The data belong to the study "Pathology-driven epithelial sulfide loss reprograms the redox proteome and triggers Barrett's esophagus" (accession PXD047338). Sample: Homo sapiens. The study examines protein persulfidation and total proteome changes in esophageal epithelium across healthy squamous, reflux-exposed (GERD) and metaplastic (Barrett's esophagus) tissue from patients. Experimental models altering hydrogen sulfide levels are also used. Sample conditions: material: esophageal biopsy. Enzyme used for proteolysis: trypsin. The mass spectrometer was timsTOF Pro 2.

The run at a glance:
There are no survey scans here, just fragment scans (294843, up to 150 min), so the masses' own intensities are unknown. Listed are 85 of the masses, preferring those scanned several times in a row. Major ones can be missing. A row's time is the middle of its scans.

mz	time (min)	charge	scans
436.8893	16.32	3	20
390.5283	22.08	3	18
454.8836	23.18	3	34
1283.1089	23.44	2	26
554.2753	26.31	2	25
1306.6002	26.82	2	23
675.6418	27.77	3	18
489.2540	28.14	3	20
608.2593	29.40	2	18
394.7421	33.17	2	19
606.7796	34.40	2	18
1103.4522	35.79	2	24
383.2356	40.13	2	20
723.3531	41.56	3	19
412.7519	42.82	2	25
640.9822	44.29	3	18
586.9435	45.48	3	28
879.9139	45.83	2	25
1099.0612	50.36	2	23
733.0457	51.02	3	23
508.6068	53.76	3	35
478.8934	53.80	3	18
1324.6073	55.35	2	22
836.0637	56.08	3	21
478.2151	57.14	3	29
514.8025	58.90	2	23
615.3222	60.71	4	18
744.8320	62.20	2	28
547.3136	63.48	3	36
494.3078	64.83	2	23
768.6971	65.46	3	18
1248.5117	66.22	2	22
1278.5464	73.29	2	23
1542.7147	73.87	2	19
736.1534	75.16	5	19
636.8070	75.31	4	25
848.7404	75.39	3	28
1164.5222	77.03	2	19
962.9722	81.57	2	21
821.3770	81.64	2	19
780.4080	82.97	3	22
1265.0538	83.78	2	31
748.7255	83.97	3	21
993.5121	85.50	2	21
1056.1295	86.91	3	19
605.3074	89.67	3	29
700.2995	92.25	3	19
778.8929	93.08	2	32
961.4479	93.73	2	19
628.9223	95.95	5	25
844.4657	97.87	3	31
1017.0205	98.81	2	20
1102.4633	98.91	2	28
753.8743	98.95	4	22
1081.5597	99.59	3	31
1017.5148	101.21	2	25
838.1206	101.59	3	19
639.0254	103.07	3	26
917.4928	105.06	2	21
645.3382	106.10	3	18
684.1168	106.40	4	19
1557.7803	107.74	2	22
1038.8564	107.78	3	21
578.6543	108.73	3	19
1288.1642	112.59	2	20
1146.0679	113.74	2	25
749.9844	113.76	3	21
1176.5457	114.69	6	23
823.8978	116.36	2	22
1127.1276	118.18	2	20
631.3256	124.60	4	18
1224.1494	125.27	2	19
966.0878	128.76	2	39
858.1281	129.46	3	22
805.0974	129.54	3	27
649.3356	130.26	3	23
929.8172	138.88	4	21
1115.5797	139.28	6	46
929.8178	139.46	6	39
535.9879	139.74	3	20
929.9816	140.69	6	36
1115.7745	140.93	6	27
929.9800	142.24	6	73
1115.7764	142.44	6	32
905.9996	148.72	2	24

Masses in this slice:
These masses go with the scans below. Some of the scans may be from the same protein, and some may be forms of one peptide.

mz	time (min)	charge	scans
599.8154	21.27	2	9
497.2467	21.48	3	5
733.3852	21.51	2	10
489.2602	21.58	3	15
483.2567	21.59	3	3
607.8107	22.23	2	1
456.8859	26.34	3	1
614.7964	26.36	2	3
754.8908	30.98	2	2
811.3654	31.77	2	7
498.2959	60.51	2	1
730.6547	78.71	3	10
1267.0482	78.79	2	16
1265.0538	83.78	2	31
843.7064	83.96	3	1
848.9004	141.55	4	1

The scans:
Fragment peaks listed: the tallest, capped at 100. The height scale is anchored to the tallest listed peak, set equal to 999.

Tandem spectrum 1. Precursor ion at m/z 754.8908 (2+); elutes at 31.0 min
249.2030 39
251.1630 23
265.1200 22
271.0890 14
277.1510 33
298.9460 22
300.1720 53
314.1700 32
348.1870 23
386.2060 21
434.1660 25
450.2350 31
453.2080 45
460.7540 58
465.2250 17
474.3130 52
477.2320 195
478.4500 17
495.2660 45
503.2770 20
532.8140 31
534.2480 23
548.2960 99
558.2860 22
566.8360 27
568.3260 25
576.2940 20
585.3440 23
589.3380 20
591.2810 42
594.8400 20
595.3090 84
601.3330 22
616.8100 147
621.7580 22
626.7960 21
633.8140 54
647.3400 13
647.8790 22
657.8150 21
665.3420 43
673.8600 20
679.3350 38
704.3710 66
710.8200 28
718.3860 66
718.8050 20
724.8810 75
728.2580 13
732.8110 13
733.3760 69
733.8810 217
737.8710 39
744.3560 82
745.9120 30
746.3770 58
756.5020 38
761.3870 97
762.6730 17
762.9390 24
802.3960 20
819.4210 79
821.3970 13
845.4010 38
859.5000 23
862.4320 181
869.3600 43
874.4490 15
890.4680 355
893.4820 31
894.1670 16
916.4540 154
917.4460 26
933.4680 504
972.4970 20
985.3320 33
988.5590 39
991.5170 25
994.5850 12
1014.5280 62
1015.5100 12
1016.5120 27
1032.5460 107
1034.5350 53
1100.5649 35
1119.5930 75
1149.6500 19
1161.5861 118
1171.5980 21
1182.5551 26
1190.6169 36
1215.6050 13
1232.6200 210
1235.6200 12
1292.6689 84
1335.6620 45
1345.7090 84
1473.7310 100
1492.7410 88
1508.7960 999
Candidates: {"YLAEVATGDDK(+43.01)KR": "45%", "YLAEVATGDDKK(+43.01)R": "40%"}
The peaks do not settle the modification site.
Source protein: 14-3-3 protein sigma (SFN, P31947)
Interpreted peaks, taking the likeliest candidate: 933.47 = y(8), 1232.62 = y(11), 477.23 = b(4), 862.43 = y(7), 916.45 = y(8)-NH3, 616.81 = y(11)^2, 1161.59 = y(10), 1032.55 = y(9), 761.39 = y(6), 1345.71 = y(12), 744.36 = y(6)-NH3, 704.37 = y(5), 1014.53 = y(9)-H2O, 746.38 = precursor-NH3^2, 474.31 = y(3), 845.40 = y(7)-NH3, 277.15 = b(2), 314.17 = internal-LAE, 348.19 = b(3), 558.29 = b(5)-H2O, 576.29 = b(5), 589.34 = y(4), 647.34 = b(6), 1215.61 = y(11)-NH3, 1015.51 = y(9)-NH3

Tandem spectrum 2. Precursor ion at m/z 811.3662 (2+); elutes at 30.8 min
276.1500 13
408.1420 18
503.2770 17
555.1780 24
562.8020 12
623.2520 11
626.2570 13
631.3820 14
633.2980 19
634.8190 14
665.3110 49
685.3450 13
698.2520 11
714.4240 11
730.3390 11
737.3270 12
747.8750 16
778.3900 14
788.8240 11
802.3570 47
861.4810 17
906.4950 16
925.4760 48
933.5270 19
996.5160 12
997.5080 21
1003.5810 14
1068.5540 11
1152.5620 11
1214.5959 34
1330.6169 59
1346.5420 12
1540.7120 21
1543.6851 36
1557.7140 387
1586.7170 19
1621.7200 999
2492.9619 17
Candidates: {"YEDM(+15.99)AAFM(+15.99)KGAVEK": "90%"}
Source protein: 14-3-3 protein sigma (SFN, P31947)
Interpreted peaks: 1621.72 = precursor, 665.31 = y(12)^2, 925.48 = y(8), 802.36 = precursor-H2O^2, 1214.60 = y(11), 555.18 = b(4), 408.14 = b(3), 861.48 = y(8)-CH4SO, 503.28 = y(5), 631.38 = y(6), 276.15 = y(2), 996.52 = y(9)

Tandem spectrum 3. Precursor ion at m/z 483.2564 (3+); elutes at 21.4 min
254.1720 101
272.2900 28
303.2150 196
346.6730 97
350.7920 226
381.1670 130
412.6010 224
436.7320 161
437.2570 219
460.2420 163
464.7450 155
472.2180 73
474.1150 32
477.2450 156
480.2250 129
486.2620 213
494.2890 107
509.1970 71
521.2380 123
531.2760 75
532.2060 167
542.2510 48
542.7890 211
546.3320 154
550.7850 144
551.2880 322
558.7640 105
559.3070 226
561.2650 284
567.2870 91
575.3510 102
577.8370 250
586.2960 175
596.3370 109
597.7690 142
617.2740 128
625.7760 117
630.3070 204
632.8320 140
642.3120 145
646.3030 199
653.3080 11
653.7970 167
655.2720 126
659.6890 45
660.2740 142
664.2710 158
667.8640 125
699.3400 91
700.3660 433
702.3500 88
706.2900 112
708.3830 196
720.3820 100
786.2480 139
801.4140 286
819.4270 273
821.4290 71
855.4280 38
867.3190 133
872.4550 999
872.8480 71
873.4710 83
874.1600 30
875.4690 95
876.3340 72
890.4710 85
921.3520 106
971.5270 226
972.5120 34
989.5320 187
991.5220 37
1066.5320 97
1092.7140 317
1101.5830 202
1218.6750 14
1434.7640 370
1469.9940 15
Candidates: no reliable match

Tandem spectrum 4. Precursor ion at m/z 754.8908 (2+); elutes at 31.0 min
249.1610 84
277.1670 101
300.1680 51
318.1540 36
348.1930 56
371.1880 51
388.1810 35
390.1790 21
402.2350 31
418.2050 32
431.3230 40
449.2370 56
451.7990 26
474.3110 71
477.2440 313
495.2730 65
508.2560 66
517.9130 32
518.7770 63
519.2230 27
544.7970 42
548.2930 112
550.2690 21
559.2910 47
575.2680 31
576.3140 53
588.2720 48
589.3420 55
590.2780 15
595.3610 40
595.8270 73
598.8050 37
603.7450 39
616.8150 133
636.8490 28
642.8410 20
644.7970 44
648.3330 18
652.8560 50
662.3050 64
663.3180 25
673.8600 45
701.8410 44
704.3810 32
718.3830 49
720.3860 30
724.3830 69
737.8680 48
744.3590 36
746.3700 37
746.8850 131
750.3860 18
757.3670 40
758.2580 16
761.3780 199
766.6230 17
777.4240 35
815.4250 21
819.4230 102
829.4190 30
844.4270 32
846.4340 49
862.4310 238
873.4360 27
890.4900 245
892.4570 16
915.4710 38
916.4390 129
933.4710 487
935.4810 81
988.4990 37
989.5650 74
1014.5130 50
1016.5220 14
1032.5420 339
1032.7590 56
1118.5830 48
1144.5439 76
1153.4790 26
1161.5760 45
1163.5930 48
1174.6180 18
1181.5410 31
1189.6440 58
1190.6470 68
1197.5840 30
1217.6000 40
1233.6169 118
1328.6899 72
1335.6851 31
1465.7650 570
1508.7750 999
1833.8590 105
Candidates: {"YLAEVATGDDK(+43.01)KR": "45%", "YLAEVATGDDKK(+43.01)R": "45%"}
The peaks do not settle the modification site.
Source protein: 14-3-3 protein sigma (SFN, P31947)
Interpreted peaks, taking the likeliest candidate: 1508.78 = precursor, 933.47 = y(8), 1032.54 = y(9), 862.43 = y(7), 761.38 = y(6), 616.82 = y(11)^2, 916.44 = y(8)-NH3, 249.16 = a(2), 1144.54 = y(10)-NH3, 1328.69 = y(12)-NH3, 474.31 = y(3), 508.26 = y(9)-NH3^2, 348.19 = b(3), 589.34 = y(4), 576.31 = b(5), 1014.51 = y(9)-H2O, 1161.58 = y(10), 915.47 = y(8)-H2O, 746.37 = precursor-NH3^2, 744.36 = y(6)-NH3, 704.38 = y(5), 844.43 = y(7)-H2O

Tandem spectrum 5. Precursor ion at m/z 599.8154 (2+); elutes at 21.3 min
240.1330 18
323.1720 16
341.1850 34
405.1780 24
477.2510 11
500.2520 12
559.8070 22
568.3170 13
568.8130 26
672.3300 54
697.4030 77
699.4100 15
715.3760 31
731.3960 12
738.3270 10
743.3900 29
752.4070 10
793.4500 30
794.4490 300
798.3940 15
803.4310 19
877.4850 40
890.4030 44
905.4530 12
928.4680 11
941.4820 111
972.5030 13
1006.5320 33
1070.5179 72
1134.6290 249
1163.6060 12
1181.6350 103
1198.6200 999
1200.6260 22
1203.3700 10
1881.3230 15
Candidates: {"KEM(+15.99)PPTNPIR": "90%"}
Source protein: 14-3-3 protein sigma (SFN, P31947)
Interpreted peaks: 1198.62 = precursor, 794.45 = y(7), 941.48 = y(8), 697.40 = y(6), 1070.52 = y(9), 877.49 = y(8)-CH4SO, 1006.53 = y(9)-CH4SO, 405.18 = b(3), 240.13 = b(2)-H2O

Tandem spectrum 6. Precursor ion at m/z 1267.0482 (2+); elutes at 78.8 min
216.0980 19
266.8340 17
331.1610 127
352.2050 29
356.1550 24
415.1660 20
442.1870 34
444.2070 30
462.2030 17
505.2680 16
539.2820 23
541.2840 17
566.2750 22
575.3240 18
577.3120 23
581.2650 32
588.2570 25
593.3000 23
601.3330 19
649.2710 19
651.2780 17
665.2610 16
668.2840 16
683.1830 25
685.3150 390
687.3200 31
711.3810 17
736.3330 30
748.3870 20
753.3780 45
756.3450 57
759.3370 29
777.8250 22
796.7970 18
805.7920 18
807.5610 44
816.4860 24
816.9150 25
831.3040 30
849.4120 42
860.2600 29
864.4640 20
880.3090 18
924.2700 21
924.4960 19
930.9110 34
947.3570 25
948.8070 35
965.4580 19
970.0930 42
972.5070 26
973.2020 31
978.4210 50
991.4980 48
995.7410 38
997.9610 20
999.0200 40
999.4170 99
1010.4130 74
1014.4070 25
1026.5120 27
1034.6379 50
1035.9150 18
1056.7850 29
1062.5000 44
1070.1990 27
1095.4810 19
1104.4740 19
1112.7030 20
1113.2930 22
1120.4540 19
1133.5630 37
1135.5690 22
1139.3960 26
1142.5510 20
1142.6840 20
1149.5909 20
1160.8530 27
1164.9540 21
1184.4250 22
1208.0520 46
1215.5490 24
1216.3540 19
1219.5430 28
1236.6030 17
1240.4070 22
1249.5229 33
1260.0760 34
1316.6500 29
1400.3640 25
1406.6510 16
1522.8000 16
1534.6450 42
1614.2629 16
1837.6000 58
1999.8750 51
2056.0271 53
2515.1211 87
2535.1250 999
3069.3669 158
Candidates: {"DNLTLW(+3.99)TADNAGEEGGEAPQEPQS": "35%", "other": "65%"}
Source protein: 14-3-3 protein sigma (SFN, P31947), if the peptide is right
Interpreted peaks: 685.32 = y(6), 331.16 = y(3), 999.42 = y(10), 756.35 = y(7), 1534.65 = b(14), 442.19 = y(4)-H2O, 444.21 = b(4), 1219.54 = b(11), 588.26 = y(5), 539.28 = b(5)-H2O, 216.10 = y(2)-H2O, 668.28 = y(6)-NH3

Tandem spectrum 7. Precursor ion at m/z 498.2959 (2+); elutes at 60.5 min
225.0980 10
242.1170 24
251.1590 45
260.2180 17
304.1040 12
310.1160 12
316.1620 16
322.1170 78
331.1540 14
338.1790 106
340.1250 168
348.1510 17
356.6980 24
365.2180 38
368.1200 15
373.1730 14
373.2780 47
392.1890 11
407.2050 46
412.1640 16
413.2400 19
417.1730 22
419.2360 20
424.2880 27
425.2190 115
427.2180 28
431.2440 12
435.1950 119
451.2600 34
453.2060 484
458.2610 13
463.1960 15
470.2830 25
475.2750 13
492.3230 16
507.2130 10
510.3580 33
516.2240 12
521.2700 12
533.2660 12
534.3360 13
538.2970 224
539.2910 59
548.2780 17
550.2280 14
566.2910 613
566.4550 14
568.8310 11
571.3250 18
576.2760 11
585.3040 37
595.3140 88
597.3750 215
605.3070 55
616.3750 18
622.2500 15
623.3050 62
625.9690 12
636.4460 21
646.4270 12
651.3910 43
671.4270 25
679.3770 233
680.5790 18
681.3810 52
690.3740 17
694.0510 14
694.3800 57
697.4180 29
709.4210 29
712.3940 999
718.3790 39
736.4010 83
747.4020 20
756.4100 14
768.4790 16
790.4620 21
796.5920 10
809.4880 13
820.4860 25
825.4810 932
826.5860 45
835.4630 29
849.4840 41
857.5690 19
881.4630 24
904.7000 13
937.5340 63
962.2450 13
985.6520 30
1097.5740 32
Candidates: {"GLLDSHLIK": "99%"}
Source protein: 14-3-3 protein sigma (SFN, P31947)
Interpreted peaks: 712.39 = y(6), 825.48 = y(7), 453.21 = internal-LDSH, 597.38 = y(5), 340.13 = internal-DSH, 338.18 = internal-SHL, 595.31 = a(6), 736.40 = b(7), 623.31 = b(6), 694.38 = y(6)-H2O, 605.31 = b(6)-H2O, 373.28 = y(3), 849.48 = b(8), 718.38 = b(7)-H2O, 451.26 = internal-SHLI, 356.70 = y(6)^2, 413.24 = y(7)^2, 492.32 = y(4)-H2O, 225.10 = internal-SH

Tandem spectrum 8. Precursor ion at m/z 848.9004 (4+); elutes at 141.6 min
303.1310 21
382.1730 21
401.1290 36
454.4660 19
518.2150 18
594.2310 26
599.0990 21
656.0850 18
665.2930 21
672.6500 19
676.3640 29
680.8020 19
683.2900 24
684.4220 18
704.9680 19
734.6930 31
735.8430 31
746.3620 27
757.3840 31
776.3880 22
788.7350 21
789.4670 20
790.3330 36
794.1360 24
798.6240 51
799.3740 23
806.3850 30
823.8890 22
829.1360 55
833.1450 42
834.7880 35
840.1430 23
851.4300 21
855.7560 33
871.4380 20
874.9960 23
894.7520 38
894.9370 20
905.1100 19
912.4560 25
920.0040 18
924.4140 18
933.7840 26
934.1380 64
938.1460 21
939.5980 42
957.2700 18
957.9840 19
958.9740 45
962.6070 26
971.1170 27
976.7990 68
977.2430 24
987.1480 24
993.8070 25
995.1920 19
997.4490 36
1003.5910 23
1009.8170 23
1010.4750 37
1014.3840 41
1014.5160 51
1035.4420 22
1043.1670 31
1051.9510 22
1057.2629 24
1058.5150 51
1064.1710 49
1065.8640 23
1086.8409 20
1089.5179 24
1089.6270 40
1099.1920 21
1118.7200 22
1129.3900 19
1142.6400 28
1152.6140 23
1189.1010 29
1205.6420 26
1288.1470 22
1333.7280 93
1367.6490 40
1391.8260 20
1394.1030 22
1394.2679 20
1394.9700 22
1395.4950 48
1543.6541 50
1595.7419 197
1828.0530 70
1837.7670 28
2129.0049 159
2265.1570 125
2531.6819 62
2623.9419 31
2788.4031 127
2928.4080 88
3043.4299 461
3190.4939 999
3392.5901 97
Candidates: {"TTFDEAM(+31.99)ADLHTLSEDSYKDSTLIM(+15.99)QLLR": "35%", "other": "65%"}
Source protein: 14-3-3 protein sigma (SFN, P31947), if the peptide is right
Interpreted peaks: 3190.49 = y(27), 3043.43 = y(26), 1595.74 = y(27)^2, 3392.59 = precursor, 1333.73 = y(11), 2928.41 = y(25), 976.80 = y(25)^3, 1014.52 = y(17)^2, 1064.17 = y(27)^3, 939.60 = y(8)-CH4SO, 1014.38 = b(9), 855.76 = y(22)^3, 933.78 = y(24)^3, 1205.64 = y(10), 594.23 = b(5), 683.29 = b(12)^2, 1003.59 = y(8), 789.47 = y(6), 957.98 = y(16)^2

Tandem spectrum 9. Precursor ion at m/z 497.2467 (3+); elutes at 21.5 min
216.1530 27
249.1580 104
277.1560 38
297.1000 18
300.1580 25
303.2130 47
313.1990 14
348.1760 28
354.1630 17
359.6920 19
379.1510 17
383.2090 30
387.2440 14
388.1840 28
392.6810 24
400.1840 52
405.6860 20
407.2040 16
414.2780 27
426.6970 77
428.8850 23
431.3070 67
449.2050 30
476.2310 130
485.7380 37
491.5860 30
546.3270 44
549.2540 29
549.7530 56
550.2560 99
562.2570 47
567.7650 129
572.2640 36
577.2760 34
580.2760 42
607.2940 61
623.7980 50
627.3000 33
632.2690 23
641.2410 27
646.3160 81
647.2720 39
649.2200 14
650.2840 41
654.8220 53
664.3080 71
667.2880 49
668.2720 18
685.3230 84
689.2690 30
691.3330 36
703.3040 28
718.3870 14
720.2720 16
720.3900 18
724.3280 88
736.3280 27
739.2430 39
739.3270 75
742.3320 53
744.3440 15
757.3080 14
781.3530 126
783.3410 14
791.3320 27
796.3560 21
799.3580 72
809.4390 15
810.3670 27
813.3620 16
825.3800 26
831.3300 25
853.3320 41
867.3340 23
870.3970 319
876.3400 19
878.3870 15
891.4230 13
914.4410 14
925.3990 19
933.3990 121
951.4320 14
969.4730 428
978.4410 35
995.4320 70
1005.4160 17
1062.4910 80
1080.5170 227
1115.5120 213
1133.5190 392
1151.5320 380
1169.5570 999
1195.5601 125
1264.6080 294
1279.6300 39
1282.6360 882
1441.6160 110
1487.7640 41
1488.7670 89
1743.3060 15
Candidates: {"YLAEVATGDDKKR with an aluminium ion in place of three protons (+23.958 Da) (unlocalised)": "40%", "other": "60%"}
Source protein: 14-3-3 protein sigma (SFN, P31947), if the peptide is right
Interpreted peaks: 1195.56 = y(11)-H2O, 249.16 = a(2), 724.33 = y(6)-H2O, 685.32 = y(5), 431.31 = y(3), 607.29 = y(11)^2, 654.82 = y(12)-H2O^2, 742.33 = y(6), 303.21 = y(2), 546.33 = y(4), 277.16 = b(2), 449.21 = y(8)-NH3^2, 414.28 = y(3)-NH3, 825.38 = y(7)-H2O, 914.44 = y(8)

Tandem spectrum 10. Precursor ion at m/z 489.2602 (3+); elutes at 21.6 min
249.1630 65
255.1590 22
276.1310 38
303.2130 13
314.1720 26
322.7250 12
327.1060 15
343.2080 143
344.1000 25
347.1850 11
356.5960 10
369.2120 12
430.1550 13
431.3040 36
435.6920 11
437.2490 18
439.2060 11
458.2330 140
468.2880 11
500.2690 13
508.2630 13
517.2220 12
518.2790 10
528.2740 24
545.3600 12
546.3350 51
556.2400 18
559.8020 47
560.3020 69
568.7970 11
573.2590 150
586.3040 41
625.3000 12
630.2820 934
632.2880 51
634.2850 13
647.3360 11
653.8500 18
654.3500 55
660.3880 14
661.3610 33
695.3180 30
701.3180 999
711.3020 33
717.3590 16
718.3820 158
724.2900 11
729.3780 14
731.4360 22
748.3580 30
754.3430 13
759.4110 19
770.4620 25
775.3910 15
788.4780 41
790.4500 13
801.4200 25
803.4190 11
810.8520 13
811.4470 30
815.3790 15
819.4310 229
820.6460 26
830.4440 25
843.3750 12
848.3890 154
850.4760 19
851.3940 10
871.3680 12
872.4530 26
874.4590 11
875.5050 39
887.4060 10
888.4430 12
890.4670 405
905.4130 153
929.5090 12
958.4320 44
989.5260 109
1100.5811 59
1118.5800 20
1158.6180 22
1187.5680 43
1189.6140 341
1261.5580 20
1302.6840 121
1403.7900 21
Candidates: {"YLAEVATGDDKKR": "99%"}
Source protein: 14-3-3 protein sigma (SFN, P31947)
Interpreted peaks: 890.47 = y(8), 1189.61 = y(11), 819.43 = y(7), 718.38 = y(6), 989.53 = y(9), 546.34 = y(4), 586.30 = y(11)-H2O^2, 431.30 = y(3), 661.36 = y(5), 872.45 = y(8)-H2O, 314.17 = internal-LAE, 801.42 = y(7)-H2O, 1118.58 = y(10), 303.21 = y(2), 647.34 = b(6)

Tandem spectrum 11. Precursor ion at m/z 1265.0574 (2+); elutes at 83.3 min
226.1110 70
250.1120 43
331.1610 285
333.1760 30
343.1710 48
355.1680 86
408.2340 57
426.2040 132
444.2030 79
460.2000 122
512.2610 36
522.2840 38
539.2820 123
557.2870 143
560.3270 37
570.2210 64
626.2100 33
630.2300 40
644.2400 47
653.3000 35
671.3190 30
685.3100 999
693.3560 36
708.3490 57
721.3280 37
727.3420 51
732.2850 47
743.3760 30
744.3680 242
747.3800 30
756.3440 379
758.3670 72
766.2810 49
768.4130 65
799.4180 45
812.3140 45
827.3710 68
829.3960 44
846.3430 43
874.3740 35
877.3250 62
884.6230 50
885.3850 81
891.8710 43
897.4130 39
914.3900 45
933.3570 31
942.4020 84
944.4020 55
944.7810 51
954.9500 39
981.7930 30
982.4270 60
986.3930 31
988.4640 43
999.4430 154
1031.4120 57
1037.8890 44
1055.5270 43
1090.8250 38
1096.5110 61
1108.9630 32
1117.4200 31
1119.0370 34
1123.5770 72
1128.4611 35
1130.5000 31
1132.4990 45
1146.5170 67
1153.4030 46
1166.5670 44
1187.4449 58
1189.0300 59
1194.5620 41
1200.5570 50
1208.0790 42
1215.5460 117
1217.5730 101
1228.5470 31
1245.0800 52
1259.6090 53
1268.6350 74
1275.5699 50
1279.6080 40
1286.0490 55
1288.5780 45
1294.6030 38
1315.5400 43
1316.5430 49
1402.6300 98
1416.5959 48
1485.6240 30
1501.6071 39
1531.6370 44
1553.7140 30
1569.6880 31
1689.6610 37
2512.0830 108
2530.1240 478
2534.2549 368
Candidates: {"DNLTLWTADNAGEEGGEAPQEPQS": "99%"}
Source protein: 14-3-3 protein sigma (SFN, P31947)
Interpreted peaks: 685.31 = y(6), 756.34 = y(7), 331.16 = y(3), 999.44 = y(10), 557.29 = b(5), 426.20 = b(4)-H2O, 539.28 = b(5)-H2O, 460.20 = y(4), 1215.55 = b(11), 942.40 = y(9), 885.39 = y(8), 444.20 = b(4), 827.37 = b(7)-NH3, 1128.46 = y(11), 1569.69 = b(15)-H2O, 743.38 = b(6)

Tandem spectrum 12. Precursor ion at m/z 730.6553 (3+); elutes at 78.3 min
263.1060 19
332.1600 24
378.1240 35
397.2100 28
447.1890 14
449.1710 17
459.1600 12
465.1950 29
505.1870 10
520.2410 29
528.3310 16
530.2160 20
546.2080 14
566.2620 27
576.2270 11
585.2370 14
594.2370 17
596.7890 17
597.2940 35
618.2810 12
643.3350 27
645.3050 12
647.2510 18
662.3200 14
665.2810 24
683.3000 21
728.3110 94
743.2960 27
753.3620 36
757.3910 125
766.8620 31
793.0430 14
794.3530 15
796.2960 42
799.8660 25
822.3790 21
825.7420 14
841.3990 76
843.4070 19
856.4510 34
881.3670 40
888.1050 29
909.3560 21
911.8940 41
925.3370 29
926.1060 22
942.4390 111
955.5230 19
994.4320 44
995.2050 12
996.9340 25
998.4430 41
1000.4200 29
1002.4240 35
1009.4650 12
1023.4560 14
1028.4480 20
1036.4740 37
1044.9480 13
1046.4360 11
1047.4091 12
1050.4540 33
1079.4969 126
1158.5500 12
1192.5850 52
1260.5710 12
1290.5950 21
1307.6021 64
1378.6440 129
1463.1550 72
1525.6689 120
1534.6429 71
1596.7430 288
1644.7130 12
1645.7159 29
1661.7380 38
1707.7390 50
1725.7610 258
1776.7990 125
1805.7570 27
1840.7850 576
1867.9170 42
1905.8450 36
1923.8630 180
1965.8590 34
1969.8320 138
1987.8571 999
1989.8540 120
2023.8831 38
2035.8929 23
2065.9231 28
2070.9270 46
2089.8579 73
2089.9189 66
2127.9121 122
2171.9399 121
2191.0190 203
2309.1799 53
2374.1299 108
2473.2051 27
Candidates: {"TTFDEAM(+15.99)ADLHTLSEDSYK": "99%"}
Source protein: 14-3-3 protein sigma (SFN, P31947)
Interpreted peaks: 1987.86 = y(17), 1840.79 = y(16), 1596.74 = y(14), 1725.76 = y(15), 1923.86 = y(17)-CH4SO, 1969.83 = y(17)-H2O, 1378.64 = y(12), 1079.50 = y(9), 1776.80 = y(16)-CH4SO, 1525.67 = y(13), 942.44 = y(8), 728.31 = y(6), 841.40 = y(7), 1307.60 = y(11), 1192.59 = y(10), 1707.74 = y(15)-H2O, 2070.93 = y(18)-H2O, 994.43 = y(17)^2, 911.89 = y(16)-H2O^2, 465.20 = b(4), 397.21 = y(3), 665.28 = b(6), 332.16 = b(3)-H2O, 1290.60 = y(11)-NH3, 594.24 = b(5), 596.79 = y(10)^2, 447.19 = b(4)-H2O, 1044.95 = y(18)^2, 645.31 = y(11)-H2O^2, 576.23 = b(5)-H2O

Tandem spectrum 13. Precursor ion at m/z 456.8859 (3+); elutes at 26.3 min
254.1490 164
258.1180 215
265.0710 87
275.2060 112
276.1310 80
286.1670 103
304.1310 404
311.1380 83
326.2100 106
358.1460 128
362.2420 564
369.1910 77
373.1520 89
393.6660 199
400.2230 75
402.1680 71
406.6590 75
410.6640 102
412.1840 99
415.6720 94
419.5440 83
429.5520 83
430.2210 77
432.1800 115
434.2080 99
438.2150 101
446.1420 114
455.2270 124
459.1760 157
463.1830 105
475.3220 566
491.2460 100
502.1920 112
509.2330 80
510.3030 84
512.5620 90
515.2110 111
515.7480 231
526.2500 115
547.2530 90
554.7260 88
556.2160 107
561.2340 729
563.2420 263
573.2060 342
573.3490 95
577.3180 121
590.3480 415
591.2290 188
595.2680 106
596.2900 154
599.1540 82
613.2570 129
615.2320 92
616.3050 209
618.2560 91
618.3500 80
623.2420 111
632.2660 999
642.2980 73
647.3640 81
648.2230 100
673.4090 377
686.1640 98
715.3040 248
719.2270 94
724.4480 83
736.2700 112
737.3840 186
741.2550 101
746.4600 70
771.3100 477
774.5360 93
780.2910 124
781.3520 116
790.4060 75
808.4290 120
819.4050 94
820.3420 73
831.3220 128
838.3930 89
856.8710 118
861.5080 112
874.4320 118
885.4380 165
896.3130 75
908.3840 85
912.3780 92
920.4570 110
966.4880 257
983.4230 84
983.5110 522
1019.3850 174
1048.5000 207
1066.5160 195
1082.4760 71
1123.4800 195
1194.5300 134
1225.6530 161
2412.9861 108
Candidates: {"S(-18.01)AYQEAM(+15.99)DISKK": "85%", "other": "15%"}
Source protein: 14-3-3 protein sigma (SFN, P31947)
Interpreted peaks: 632.27 = b(6), 561.23 = b(5), 475.32 = y(4), 362.24 = y(3), 590.35 = y(5), 304.13 = b(3), 715.30 = b(7)-CH4SO, 1048.50 = y(9)-NH3, 737.38 = y(6), 808.43 = y(7), 432.18 = b(4), 275.21 = y(2), 920.46 = y(8)-NH3, 463.18 = internal-M(+15.99)DIS, 615.23 = b(6)-NH3, 276.13 = a(3), 369.19 = y(6)^2, 790.41 = y(7)-H2O

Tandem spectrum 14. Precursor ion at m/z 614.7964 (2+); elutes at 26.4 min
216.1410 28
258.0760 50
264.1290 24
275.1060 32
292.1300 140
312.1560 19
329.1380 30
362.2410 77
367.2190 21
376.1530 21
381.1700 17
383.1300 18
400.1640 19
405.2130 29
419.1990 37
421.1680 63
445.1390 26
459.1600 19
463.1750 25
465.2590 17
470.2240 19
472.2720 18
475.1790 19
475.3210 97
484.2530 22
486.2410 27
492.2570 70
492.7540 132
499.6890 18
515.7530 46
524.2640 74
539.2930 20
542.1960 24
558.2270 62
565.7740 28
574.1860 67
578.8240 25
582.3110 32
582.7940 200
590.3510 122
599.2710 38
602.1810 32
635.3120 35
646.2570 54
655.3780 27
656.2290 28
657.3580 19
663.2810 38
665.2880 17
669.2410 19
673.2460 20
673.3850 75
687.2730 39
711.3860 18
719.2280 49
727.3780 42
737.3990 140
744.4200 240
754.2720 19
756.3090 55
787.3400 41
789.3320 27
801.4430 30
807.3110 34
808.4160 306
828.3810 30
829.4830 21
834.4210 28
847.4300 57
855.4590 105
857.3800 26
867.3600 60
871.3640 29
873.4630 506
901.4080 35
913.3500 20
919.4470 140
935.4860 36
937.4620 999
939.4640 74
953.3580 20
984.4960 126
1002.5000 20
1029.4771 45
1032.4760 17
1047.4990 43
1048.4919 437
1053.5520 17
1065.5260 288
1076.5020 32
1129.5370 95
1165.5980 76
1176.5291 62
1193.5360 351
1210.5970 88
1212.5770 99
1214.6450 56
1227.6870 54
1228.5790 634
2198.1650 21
Compared with scan 13, the neutral mass is about 140.06 Da lighter. Recurring here: scan 13's y(3), y(4), y(5), y(6) and y(7). Moved by the same mass: scan 13's b(4) to 292.13 (b(2) here), b(5) to 421.17 (b(3) here).
Candidates: {"YQEAM(+15.99)DISKK": "99%"}
Source protein: 14-3-3 protein sigma (SFN, P31947)
Interpreted peaks: 937.46 = y(8), 873.46 = y(8)-CH4SO, 1048.49 = y(9)-NH3, 808.42 = y(7), 1065.53 = y(9), 919.45 = y(8)-H2O, 292.13 = b(2), 737.40 = y(6), 590.35 = y(5), 475.32 = y(4), 362.24 = y(3), 673.39 = y(6)-CH4SO, 524.26 = y(9)-H2O^2, 421.17 = b(3), 867.36 = b(7), 1047.50 = y(9)-H2O, 275.11 = b(2)-NH3, 264.13 = a(2), 376.15 = internal-M(+15.99)DI, 475.18 = b(4)-NH3, 754.27 = b(6)

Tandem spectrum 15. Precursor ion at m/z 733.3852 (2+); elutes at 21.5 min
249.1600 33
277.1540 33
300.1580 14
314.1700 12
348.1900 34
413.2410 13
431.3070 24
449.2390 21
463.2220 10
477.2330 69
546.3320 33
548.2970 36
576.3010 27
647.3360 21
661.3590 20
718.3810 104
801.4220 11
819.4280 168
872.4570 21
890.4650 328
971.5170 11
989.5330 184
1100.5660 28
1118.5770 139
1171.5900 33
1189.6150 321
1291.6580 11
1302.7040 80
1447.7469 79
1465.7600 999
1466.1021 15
Same neutral mass as scan 10, at another charge and at about the same time. Shared peaks include that scan's y(4), y(5), y(6), y(7), y(8), y(9), y(10) and y(11).
Candidates: {"YLAEVATGDDKKR": "99%"}
Source protein: 14-3-3 protein sigma (SFN, P31947)
Interpreted peaks: 1465.76 = precursor, 890.47 = y(8), 1189.62 = y(11), 989.53 = y(9), 819.43 = y(7), 1118.58 = y(10), 718.38 = y(6), 1302.70 = y(12), 477.23 = b(4), 348.19 = b(3), 1171.59 = y(11)-H2O, 546.33 = y(4), 277.15 = b(2), 249.16 = a(2), 1100.57 = y(10)-H2O, 576.30 = b(5), 431.31 = y(3), 872.46 = y(8)-H2O, 449.24 = a(4), 647.34 = b(6), 661.36 = y(5), 413.24 = internal-LAEV, 314.17 = internal-LAE, 971.52 = y(9)-H2O, 801.42 = y(7)-H2O, 1291.66 = b(12)

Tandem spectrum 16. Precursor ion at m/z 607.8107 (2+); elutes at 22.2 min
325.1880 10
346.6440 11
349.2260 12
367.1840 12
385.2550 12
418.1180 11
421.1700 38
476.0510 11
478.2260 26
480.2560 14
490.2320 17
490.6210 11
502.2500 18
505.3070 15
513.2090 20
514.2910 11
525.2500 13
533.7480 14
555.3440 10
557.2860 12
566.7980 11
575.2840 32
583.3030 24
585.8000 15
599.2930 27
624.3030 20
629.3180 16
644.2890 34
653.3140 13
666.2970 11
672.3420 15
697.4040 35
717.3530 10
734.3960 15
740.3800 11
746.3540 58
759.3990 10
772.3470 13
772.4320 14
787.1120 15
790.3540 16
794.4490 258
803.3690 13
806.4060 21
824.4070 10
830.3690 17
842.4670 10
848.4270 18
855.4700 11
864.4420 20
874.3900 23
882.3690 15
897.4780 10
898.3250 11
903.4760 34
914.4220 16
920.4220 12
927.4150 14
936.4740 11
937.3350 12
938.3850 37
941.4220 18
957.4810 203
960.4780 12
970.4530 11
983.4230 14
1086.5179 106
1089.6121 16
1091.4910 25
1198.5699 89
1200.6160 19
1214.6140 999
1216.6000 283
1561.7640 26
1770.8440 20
Compared with scan 5, this peptide measures about 15.99 Da heavier. Recurring here: scan 5's y(6) and y(7). Moved by the same mass: scan 5's b(3) to 421.17, y(8) to 957.48, y(9) to 1086.52.
Candidates: {"KEM(+31.99)PPTNPIR": "90%"}
Source protein: 14-3-3 protein sigma (SFN, P31947)
Interpreted peaks: 1214.61 = precursor, 794.45 = y(7), 957.48 = y(8), 1086.52 = y(9), 421.17 = b(3), 697.40 = y(6), 599.29 = precursor-NH3^2, 830.37 = b(7), 927.42 = b(8), 385.26 = y(3), 325.19 = internal-NPI

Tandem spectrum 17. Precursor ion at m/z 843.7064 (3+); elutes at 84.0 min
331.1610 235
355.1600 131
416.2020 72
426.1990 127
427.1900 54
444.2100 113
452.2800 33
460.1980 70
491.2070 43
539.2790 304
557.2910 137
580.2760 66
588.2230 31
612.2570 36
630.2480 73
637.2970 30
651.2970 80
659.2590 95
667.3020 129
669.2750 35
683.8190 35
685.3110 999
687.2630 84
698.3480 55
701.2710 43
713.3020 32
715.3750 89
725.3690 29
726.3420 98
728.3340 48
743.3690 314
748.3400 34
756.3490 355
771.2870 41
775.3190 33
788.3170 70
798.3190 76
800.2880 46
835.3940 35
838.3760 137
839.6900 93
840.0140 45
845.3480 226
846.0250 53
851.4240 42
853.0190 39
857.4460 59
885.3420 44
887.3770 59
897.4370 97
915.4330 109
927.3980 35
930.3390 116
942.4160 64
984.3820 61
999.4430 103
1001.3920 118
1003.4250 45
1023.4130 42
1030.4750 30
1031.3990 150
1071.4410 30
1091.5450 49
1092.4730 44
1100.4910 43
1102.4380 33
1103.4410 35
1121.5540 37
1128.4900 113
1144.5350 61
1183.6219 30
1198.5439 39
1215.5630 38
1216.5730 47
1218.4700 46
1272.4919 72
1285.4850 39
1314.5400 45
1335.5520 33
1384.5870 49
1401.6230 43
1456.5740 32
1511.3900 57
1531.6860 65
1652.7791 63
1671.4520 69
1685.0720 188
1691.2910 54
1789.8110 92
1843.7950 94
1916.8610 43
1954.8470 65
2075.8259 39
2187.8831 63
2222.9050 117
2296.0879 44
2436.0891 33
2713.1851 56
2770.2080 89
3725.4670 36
The same neutral mass as scan 11, in a different charge state. The peaks in common include that scan's b(6), b(11), y(3), y(4), y(6), y(7), y(9) and y(10).
Candidates: {"DNLTLWTADNAGEEGGEAPQEPQS": "99%"}
Source protein: 14-3-3 protein sigma (SFN, P31947)
Interpreted peaks: 685.31 = y(6), 756.35 = y(7), 743.37 = b(6), 539.28 = b(5)-H2O, 331.16 = y(3), 557.29 = b(5), 355.16 = internal-PQE, 667.30 = y(6)-H2O, 426.20 = b(4)-H2O, 1128.49 = y(11), 444.21 = b(4), 999.44 = y(10), 726.34 = b(6)-NH3, 897.44 = b(8)-H2O, 715.38 = a(6), 460.20 = y(4), 942.42 = y(9), 1144.54 = b(10), 1384.59 = b(13)-NH3, 1216.57 = b(11) iso1, 1314.54 = y(13), 1401.62 = b(13), 1198.54 = b(11)-NH3, 1215.56 = b(11), 1030.48 = b(9), 725.37 = b(6)-H2O

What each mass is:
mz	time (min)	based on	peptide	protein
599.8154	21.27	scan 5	KEM(+15.99)PPTNPIR	SFN
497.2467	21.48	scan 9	YLAEVATGDDKKR with an aluminium ion in place of three protons (+23.958 Da) (unlocalised) (only a guess)	SFN, if the peptide is right
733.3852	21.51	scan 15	YLAEVATGDDKKR	SFN
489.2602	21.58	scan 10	YLAEVATGDDKKR	SFN
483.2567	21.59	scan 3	no label	-
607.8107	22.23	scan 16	KEM(+31.99)PPTNPIR	SFN
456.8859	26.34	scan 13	S(-18.01)AYQEAM(+15.99)DISKK	SFN
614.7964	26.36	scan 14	YQEAM(+15.99)DISKK	SFN
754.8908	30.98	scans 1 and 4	YLAEVATGDDK(+43.01)KR (site uncertain)	SFN
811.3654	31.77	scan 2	YEDM(+15.99)AAFM(+15.99)KGAVEK	SFN
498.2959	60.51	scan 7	GLLDSHLIK	SFN
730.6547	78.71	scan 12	TTFDEAM(+15.99)ADLHTLSEDSYK	SFN
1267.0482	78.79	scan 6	DNLTLW(+3.99)TADNAGEEGGEAPQEPQS (only a guess)	SFN, if the peptide is right
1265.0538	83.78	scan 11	DNLTLWTADNAGEEGGEAPQEPQS	SFN
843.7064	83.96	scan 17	DNLTLWTADNAGEEGGEAPQEPQS	SFN
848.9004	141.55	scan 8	TTFDEAM(+31.99)ADLHTLSEDSYKDSTLIM(+15.99)QLLR (only a guess)	SFN, if the peptide is right

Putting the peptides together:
- Scans 1, 2, 4, 5, 7, 10, 11, 12, 13, 14, 15, 16 and 17: 8 peptides of 14-3-3 protein sigma (SFN, P31947). These scans cover residues 19-32, 101-109, 130-142, 149-169, 196-214 and 225-248 of its 248 residues. Scans 6, 8 and 9 may belong here too.